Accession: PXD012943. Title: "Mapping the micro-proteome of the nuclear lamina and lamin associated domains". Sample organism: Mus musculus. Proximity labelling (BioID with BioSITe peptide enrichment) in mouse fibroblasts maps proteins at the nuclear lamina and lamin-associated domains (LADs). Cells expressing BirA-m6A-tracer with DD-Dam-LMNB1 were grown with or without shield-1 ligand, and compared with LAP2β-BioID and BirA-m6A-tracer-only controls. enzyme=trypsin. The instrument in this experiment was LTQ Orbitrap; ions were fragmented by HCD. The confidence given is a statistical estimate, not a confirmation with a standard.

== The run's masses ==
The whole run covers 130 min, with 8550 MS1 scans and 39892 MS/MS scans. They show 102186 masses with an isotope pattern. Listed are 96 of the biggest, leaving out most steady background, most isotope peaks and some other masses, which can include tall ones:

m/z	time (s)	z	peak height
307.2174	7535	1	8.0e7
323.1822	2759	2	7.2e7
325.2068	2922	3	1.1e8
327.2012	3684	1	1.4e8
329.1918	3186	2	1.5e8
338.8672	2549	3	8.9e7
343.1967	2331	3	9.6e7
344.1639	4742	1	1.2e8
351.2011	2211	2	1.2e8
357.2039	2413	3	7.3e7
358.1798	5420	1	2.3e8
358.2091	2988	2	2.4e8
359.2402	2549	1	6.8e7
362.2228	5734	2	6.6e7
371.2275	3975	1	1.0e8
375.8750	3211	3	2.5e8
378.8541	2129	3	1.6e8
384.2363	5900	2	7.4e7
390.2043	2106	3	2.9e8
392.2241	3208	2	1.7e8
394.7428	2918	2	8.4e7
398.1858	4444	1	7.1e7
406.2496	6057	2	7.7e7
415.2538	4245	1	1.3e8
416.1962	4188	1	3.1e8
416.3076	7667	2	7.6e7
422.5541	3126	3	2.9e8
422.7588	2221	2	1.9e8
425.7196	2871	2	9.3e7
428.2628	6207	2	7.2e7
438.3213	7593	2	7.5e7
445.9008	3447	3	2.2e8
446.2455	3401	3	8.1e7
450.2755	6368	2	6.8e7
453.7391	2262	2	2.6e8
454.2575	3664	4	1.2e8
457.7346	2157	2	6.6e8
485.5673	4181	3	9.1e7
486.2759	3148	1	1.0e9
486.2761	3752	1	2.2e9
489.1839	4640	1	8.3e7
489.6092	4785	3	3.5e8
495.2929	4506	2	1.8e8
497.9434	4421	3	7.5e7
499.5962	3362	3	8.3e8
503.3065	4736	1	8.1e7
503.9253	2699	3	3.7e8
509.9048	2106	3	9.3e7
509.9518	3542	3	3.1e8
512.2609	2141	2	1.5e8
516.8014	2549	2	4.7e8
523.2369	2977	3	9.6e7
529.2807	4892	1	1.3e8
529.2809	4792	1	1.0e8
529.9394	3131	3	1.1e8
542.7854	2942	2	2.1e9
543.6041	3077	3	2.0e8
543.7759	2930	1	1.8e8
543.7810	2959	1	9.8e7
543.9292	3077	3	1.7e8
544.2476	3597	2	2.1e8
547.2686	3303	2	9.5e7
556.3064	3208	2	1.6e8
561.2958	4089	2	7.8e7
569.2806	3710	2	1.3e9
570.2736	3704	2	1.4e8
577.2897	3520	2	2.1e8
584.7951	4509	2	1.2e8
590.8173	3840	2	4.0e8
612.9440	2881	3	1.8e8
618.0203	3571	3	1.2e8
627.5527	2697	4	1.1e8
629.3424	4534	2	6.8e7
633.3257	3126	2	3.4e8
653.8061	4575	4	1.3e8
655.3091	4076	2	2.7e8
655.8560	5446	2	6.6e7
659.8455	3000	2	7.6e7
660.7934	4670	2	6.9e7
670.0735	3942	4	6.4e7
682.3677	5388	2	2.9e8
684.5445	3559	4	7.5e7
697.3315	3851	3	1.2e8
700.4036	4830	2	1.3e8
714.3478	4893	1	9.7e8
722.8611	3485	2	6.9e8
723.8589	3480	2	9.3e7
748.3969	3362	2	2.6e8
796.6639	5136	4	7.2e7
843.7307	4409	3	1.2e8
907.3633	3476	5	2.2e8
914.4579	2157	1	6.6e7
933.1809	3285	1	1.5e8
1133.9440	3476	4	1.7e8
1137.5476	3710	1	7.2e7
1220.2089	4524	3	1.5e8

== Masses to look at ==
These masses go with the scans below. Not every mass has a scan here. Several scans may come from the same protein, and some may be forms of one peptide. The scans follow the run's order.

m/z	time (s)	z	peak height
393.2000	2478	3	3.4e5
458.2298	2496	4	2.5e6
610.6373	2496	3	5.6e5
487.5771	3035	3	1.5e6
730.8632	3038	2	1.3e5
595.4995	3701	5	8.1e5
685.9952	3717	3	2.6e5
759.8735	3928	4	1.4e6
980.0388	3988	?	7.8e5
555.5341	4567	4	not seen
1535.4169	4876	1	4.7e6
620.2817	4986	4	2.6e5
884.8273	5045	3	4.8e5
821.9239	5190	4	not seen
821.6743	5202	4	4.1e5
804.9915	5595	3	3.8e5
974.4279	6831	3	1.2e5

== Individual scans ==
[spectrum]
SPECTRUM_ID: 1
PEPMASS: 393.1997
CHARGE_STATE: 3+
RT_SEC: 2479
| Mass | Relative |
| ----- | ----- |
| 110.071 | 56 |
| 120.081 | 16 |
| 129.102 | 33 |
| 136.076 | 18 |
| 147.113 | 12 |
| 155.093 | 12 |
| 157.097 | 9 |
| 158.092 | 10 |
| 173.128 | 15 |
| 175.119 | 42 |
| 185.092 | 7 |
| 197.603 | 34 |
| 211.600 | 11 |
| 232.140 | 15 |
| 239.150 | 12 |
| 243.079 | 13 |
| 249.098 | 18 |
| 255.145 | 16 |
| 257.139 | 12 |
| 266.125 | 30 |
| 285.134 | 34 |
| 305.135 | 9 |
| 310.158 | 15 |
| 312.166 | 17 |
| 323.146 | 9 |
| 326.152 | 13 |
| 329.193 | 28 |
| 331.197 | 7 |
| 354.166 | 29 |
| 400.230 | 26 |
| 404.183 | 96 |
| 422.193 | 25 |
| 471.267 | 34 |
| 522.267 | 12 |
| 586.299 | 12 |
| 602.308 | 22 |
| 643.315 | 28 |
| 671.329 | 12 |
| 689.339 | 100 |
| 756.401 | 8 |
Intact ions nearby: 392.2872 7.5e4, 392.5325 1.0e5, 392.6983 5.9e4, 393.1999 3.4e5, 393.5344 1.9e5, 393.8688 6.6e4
Identified fragments:
immonium H	110.071
immonium F	120.081
y1-NH3+	158.092
y1+	175.119
b3++	211.600
y2-NH3+	255.145
a2+	257.139
b2+	285.134
y3-NH3+	312.166
y3+	329.193
b6++	354.166
y4+	400.230
b3-H2O+	404.183
b3+	422.193
y5+	471.267
y6+	586.299
y7+	643.315
y8+	756.401
Candidate peptides:
#1 HFHLGDAAGPR [99%]
From: Zinc finger protein 444 (Zfp444, Q3TDV8)

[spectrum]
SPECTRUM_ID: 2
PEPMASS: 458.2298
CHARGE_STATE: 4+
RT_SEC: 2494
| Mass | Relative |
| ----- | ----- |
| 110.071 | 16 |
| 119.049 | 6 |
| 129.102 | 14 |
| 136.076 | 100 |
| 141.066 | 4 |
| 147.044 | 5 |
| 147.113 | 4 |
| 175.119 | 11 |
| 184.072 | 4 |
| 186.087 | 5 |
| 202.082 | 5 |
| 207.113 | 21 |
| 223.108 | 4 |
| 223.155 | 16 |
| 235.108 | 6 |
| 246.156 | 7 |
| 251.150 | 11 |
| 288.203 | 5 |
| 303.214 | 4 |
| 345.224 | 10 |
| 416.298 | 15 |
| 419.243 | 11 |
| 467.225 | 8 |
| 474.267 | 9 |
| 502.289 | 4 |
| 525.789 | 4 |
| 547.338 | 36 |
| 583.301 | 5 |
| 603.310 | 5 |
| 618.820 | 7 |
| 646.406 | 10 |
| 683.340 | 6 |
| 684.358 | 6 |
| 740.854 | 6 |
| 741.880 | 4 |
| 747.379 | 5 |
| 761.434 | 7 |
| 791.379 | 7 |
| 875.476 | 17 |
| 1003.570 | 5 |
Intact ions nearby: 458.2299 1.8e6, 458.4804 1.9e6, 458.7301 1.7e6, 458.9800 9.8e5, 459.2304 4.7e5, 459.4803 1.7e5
Identified fragments:
y1-H2O+	129.102
immonium Y	136.076
y1+	147.113
internal NS-H2O	184.072
internal AN	186.087
internal NS	202.082
a2+	207.113
b2+	235.108
y2+	303.214
y3+	416.298
y8++	502.289
y4+	547.338
y5+	646.406
y11++	684.358
y6+	761.434
y7+	875.476
y8+	1003.570
Candidate peptides:
#1 YANNSNYKNDVMIRK [99%]
From: Protein mago nashi homolog 2 (Magohb, Q9CQL1) (or a close relative)
Likely also present: HITDEADRKYEEVAR/4 at m/z 458.73, with y1+ 175.119, y2+ 246.156, b2+ 251.150, y3+ 345.224, b4+ 467.225, y4+ 474.267, y5+ 603.310

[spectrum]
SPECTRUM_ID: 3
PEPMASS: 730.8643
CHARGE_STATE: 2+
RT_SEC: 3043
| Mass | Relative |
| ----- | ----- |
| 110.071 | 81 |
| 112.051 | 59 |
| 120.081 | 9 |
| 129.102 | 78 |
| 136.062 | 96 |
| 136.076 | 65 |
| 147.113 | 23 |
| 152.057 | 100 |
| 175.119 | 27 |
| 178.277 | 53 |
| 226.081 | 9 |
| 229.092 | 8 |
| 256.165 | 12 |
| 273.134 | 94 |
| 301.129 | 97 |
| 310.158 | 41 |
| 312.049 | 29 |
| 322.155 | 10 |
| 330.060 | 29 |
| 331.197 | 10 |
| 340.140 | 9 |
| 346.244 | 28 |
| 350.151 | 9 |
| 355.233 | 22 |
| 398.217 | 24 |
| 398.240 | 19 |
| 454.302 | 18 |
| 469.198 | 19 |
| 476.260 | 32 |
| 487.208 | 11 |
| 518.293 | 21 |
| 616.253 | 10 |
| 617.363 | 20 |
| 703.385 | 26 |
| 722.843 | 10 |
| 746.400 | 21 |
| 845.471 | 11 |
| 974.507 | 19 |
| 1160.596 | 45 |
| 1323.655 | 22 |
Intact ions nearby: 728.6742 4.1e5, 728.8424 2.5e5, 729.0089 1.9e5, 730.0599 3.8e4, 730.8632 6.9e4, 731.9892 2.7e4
Identified fragments:
immonium H	110.071
y1-H2O+	129.102
immonium Y	136.076
y1+	147.113
a2+	273.134
b2+	301.129
internal YW-CO	322.155
y3+	346.244
internal YW	350.151
b3-H2O+	469.198
b3+	487.208
y5+	518.293
b4+	616.253
y6+	617.363
y7+	746.400
y8+	845.471
y9+	974.507
y10+	1160.596
y11+	1323.655
Candidate peptides:
#1 HYWEVEVGDKAK [99%]
From: Zinc finger protein RFP (Trim27, Q62158)

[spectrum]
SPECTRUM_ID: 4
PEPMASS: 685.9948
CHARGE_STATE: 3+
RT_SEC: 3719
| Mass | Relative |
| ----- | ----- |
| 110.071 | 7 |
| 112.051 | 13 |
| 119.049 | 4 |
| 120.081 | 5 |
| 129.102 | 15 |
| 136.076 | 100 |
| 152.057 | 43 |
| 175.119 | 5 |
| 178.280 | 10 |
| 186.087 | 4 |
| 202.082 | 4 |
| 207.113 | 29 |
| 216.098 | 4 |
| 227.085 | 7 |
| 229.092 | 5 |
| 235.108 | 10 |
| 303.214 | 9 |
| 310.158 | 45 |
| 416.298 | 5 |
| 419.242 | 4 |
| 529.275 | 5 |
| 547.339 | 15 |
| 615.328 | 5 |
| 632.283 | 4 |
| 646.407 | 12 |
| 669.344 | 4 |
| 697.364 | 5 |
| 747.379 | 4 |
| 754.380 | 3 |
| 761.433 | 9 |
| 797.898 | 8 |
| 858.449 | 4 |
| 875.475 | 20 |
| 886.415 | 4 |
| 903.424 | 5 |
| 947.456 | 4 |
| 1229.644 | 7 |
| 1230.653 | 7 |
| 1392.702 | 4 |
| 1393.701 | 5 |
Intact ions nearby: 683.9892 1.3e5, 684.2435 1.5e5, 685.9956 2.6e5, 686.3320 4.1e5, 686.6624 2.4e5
Relative to scan 2, this peptide measures about 226.07 Da heavier. Shared peaks include that scan's b2+, y2+, y3+, y4+, y5+, y6+ and y7+. Shifted by that mass, divided by the ion's charge: scan 2's y8+ to 1229.644, y8++ to 615.328.
Identified fragments:
y1-H2O+	129.102
immonium Y	136.076
internal AN	186.087
internal NS	202.082
a2+	207.113
internal NN	229.092
b2+	235.108
y2+	303.214
y3+	416.298
y4+	547.339
y8++	615.328
internal NYK[+226.0776]	632.283
y5+	646.407
y6+	761.433
y7-NH3+	858.449
y7+	875.475
y8+	1229.644
y8+ isotope	1230.653
y9+	1392.702
y9+ isotope	1393.701
Candidate peptides:
#1 YANNSNYK[+226.0776]NDVMIRK [90%]
From: Protein mago nashi homolog 2 (Magohb, Q9CQL1) (or a close relative)

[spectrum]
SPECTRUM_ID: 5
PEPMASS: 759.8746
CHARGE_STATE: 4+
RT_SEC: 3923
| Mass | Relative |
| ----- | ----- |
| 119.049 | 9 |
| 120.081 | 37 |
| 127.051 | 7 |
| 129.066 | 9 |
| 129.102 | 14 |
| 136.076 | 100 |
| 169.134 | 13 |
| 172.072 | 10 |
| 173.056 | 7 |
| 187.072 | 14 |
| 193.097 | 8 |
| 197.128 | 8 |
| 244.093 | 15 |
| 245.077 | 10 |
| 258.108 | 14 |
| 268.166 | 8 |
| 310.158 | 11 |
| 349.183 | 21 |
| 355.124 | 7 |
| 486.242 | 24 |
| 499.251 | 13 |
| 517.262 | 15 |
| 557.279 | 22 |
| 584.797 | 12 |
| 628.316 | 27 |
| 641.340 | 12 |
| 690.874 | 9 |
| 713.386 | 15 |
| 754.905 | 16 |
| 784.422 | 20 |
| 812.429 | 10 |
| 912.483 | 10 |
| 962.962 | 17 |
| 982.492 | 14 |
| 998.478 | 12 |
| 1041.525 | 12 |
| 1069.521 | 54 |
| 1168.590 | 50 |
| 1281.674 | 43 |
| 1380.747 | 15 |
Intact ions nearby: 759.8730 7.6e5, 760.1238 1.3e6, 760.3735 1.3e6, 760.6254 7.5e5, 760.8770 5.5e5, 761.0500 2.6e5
Identified fragments:
internal AG	129.066
internal PV-CO	169.134
internal GD	173.056
internal GE	187.072
internal PV	197.128
internal AGD	244.093
internal DE	245.077
internal AGE	258.108
internal PVA	268.166
y3+	349.183
y4+	486.242
b5-H2O+	499.251
b5+	517.262
y5+	557.279
y9++	584.797
y6+	628.316
y10++	641.340
y11++	690.874
b7+	713.386
y13++	754.905
b8+	784.422
b10+	912.483
y17++	962.962
y7+	982.492
y18++	998.478
b11+	1041.525
y8+	1069.521
y9+	1168.590
y10+	1281.674
y11+	1380.747
Candidate peptides:
#1 SKEATPVAAGEAGDEDGAVIVSK[+226.0776]AAHSSR [90%]
From: Protein ELYS (Ahctf1, Q8CJF7)

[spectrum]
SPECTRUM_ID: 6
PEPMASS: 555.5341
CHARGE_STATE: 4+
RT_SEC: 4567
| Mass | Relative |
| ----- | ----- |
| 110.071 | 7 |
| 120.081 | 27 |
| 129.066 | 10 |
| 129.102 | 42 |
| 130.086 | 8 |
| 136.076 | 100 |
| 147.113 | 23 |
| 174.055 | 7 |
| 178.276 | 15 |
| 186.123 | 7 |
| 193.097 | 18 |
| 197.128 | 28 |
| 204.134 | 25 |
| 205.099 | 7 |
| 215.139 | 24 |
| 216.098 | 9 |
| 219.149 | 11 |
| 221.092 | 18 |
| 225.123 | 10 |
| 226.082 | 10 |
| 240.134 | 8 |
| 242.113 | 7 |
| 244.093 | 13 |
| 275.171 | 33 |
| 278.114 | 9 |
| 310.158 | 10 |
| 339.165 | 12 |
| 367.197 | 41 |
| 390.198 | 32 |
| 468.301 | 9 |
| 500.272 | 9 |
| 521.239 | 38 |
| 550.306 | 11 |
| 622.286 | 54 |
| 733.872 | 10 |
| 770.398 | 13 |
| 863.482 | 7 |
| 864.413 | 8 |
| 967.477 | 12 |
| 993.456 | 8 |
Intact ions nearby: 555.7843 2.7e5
Identified fragments:
y1-H2O+	129.102
y1-NH3+	130.086
y1+	147.113
a2+	215.139
b2-H2O+	225.123
internal DGA	244.093
y3+	275.171
b3-H2O+	339.165
y4+	390.198
internal EEKL	500.272
y5+	521.239
y6+	622.286
b12-H2O++	733.872
y8+	864.413
b8-H2O+	967.477
y9+	993.456
Candidate peptides:
#1 ELNEEKLEKLEEITMDGAK [90%]
From: Nucleolar protein 56 (Nop56, Q9D6Z1)

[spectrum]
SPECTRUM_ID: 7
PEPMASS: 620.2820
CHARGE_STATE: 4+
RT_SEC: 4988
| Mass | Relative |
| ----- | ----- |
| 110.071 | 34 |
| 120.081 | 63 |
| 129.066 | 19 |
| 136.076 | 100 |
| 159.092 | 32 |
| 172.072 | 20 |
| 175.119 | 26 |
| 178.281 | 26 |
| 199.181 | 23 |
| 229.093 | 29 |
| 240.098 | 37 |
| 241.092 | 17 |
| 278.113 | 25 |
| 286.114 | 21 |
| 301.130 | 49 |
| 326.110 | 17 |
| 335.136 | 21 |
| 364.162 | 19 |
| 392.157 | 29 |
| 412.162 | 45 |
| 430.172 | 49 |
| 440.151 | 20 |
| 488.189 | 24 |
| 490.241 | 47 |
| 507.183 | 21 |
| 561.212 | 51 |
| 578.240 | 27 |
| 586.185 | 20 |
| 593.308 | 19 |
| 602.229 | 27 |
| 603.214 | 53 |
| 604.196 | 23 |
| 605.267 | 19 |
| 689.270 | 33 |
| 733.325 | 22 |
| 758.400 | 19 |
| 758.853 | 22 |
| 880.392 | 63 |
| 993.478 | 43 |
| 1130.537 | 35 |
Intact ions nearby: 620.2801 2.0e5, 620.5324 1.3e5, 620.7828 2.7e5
Identified fragments:
immonium H	110.071
immonium F	120.081
immonium Y	136.076
immonium W	159.092
y1+	175.119
b2+	301.130
b3-H2O+	412.162
b3+	430.172
y3+	490.241
b4+	561.212
y4+	605.267
b5+	689.270
y5+	733.325
y11-NH3++	758.853
y6+	880.392
y7+	993.478
y8+	1130.537
Candidate peptides:
#1 HYEMQQQQFQHLFQDWER [99%]
From: YLP motif-containing protein 1 (Ylpm1, D3YWX2)

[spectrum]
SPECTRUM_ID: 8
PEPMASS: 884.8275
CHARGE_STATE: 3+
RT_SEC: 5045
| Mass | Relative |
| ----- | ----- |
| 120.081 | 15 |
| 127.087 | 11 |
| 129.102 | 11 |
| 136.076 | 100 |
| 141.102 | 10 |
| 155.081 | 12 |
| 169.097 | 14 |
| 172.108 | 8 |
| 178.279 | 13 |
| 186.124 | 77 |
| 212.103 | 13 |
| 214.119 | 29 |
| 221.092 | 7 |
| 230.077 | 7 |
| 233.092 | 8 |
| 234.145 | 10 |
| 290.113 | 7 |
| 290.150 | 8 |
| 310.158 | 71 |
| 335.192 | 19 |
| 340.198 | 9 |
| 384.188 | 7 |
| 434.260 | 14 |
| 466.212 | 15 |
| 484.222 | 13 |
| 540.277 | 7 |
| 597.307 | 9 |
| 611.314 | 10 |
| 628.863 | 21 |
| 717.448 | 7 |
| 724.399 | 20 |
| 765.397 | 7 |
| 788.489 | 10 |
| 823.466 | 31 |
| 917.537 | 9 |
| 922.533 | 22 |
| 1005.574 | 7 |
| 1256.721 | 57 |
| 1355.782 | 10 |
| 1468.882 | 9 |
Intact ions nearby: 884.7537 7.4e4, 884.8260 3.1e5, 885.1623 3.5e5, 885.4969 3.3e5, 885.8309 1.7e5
Identified fragments:
y1-H2O+	129.102
a2+	186.124
b2+	214.119
y2+	234.145
y3+	335.192
internal PNK	340.198
b4-H2O+	384.188
y4+	434.260
internal PNKEA	540.277
internal LEK[+226.0776]	597.307
internal PNKEAA	611.314
y12++	628.863
y7+	717.448
y8+	788.489
y9+	917.537
y12+	1256.721
y13+	1355.782
y14+	1468.882
Candidate peptides:
#1 NVSTLEK[+226.0776]SVLVPNKEAALVVTSK [40%]
From: Protein ELYS (Ahctf1, Q8CJF7), if the peptide is right

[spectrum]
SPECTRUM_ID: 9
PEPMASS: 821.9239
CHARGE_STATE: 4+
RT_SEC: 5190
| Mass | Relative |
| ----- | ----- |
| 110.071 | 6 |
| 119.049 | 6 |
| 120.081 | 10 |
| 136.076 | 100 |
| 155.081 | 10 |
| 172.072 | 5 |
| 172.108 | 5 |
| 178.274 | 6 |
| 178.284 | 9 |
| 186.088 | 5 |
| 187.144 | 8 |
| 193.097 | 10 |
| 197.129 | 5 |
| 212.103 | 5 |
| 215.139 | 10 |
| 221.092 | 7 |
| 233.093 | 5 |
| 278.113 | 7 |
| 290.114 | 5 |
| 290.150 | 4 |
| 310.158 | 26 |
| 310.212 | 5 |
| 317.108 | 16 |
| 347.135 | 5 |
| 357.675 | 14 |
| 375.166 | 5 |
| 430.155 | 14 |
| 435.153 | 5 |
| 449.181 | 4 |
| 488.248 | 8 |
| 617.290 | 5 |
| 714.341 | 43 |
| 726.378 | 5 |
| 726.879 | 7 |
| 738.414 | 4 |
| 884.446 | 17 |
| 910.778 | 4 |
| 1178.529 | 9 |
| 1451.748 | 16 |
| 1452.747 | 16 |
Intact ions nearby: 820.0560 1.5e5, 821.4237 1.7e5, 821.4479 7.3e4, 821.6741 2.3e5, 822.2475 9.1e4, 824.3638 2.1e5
Identified fragments:
immonium H	110.071
a2+	187.144
b2-H2O+	197.129
b2+	215.139
b3-H2O+	310.212
y6++	357.675
y4+	488.248
y5+	617.290
y6+	714.341
y13++	726.378
y13++ isotope	726.879
y8+	884.446
y13+	1451.748
y13+ isotope	1452.747
Candidate peptides:
#1 LTLNLK[+226.0776]EDEIEAHVPKENVGLPEESPR via the M+2 peak [40%]
From: Protein ELYS (Ahctf1, Q8CJF7), if the peptide is right

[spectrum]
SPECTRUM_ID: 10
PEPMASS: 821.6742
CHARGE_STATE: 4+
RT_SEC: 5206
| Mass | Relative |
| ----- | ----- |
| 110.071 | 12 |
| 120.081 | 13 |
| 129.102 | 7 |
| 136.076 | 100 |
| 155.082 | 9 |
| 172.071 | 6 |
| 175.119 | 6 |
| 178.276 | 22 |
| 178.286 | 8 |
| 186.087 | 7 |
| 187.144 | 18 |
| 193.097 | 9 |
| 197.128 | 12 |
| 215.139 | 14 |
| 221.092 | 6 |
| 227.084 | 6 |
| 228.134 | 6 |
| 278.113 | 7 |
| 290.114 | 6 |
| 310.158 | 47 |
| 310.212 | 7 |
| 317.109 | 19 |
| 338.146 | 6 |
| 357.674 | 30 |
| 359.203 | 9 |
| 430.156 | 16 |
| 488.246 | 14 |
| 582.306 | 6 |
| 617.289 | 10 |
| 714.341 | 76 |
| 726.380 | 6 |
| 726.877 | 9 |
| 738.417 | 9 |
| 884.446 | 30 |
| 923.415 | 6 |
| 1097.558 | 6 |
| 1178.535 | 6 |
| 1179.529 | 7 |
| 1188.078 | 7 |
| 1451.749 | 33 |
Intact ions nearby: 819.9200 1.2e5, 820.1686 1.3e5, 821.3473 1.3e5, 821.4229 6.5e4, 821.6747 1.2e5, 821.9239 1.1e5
Identified fragments:
immonium H	110.071
y1+	175.119
a2+	187.144
b2-H2O+	197.128
b2+	215.139
internal LN	228.134
b3-H2O+	310.212
internal EAH	338.146
y6++	357.674
y3+	359.203
y4+	488.246
internal NLK[+226.0776]	582.306
y5+	617.289
y6+	714.341
y13++	726.380
y13++ isotope	726.877
y8+	884.446
y10+	1097.558
y13+	1451.749
Candidate peptides:
#1 LTLNLK[+226.0776]EDEIEAHVPKENVGLPEESPR via the M+1 peak [40%]
From: Protein ELYS (Ahctf1, Q8CJF7), if the peptide is right

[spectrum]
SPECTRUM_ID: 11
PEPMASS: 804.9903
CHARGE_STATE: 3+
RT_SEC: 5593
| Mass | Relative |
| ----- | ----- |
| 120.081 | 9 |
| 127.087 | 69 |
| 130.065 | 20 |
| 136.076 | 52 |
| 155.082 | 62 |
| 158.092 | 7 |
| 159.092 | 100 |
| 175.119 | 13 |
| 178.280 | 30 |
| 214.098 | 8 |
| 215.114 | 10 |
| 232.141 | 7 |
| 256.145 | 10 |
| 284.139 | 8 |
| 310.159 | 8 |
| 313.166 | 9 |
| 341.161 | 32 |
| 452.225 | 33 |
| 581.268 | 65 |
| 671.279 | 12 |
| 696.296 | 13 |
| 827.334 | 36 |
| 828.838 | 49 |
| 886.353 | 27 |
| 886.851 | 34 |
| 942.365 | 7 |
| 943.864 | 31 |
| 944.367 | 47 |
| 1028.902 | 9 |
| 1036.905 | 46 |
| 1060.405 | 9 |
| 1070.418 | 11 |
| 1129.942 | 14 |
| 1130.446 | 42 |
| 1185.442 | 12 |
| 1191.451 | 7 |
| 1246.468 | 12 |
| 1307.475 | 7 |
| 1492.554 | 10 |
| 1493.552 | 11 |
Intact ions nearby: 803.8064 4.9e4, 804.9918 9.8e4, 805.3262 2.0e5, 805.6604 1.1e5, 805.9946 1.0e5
Identified fragments:
a2+	127.087
immonium Y	136.076
b2+	155.082
y1-NH3+	158.092
immonium W	159.092
y1+	175.119
y2-NH3+	215.114
y2+	232.141
internal PW-CO	256.145
internal PW	284.139
a3+	313.166
b3+	341.161
y4+	452.225
y5+	581.268
y11++	671.279
y6+	696.296
y7+	827.334
y13++	828.838
y14++	886.353
y14++ isotope	886.851
y8+	942.365
y15++	943.864
y15++ isotope	944.367
y16++	1036.905
y9+	1070.418
y17++	1129.942
y10+	1185.442
Candidate peptides:
#1 GPWWDDWERDQDMDEGYGR [99%]
From: YLP motif-containing protein 1 (Ylpm1, D3YWX2)

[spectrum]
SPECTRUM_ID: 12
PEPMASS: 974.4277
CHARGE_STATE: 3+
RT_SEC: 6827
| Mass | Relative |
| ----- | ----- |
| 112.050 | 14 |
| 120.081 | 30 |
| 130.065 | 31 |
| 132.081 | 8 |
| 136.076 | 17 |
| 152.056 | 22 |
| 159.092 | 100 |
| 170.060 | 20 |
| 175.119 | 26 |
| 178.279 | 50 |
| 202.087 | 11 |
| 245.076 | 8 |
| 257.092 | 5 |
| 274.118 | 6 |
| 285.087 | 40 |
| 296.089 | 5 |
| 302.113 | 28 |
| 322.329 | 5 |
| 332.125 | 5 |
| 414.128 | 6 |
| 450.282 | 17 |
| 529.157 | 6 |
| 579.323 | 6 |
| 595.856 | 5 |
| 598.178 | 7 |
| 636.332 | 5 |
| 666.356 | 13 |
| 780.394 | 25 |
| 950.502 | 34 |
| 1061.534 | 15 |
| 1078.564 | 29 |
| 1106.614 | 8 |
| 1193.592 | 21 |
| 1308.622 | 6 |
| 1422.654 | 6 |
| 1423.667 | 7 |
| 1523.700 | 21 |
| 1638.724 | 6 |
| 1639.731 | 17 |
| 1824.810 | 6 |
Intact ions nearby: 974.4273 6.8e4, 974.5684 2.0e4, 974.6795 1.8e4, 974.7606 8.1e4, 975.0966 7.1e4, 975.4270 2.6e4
Identified fragments:
immonium F	120.081
immonium W	159.092
y1+	175.119
internal DE	245.076
a2+	274.118
b2+	302.113
y3+	450.282
y4+	579.323
y5+	666.356
y6+	780.394
y8+	950.502
y9-NH3+	1061.534
y9+	1078.564
y10+	1193.592
y11+	1308.622
y12+	1422.654
y12+ isotope	1423.667
y13+	1523.700
y14+	1638.724
y15+	1824.810
Candidate peptides:
#1 WDEDSFFGLWDTNDDQGLNSEFKR [99%]
From: YLP motif-containing protein 1 (Ylpm1, D3YWX2)

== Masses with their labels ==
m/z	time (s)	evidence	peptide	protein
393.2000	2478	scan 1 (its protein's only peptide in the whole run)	HFHLGDAAGPR	Zfp444 (rests on one peptide)
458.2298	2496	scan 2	YANNSNYKNDVMIRK	Magohb (or a close relative)
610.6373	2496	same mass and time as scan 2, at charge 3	YANNSNYKNDVMIRK	Magohb (or a close relative)
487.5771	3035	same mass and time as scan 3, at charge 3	HYWEVEVGDKAK	Trim27
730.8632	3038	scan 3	HYWEVEVGDKAK	Trim27
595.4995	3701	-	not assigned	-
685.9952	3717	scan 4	YANNSNYK[+226.0776]NDVMIRK	Magohb (or a close relative)
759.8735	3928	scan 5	SKEATPVAAGEAGDEDGAVIVSK[+226.0776]AAHSSR	Ahctf1
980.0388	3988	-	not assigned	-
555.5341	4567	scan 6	ELNEEKLEKLEEITMDGAK	Nop56
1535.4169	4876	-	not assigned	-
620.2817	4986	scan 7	HYEMQQQQFQHLFQDWER	Ylpm1
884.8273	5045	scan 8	NVSTLEK[+226.0776]SVLVPNKEAALVVTSK (only a guess)	Ahctf1, if the peptide is right
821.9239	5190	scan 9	LTLNLK[+226.0776]EDEIEAHVPKENVGLPEESPR via the M+2 peak (only a guess)	Ahctf1, if the peptide is right
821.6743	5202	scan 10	LTLNLK[+226.0776]EDEIEAHVPKENVGLPEESPR via the M+1 peak (only a guess)	Ahctf1, if the peptide is right
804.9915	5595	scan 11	GPWWDDWERDQDMDEGYGR	Ylpm1
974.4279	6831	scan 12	WDEDSFFGLWDTNDDQGLNSEFKR	Ylpm1

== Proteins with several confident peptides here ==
- Scans 7, 11 and 12: 3 peptides of YLP motif-containing protein 1 (Ylpm1, D3YWX2). These scans cover residues 451-468, 1257-1275 and 1569-1592 of its 2139 residues.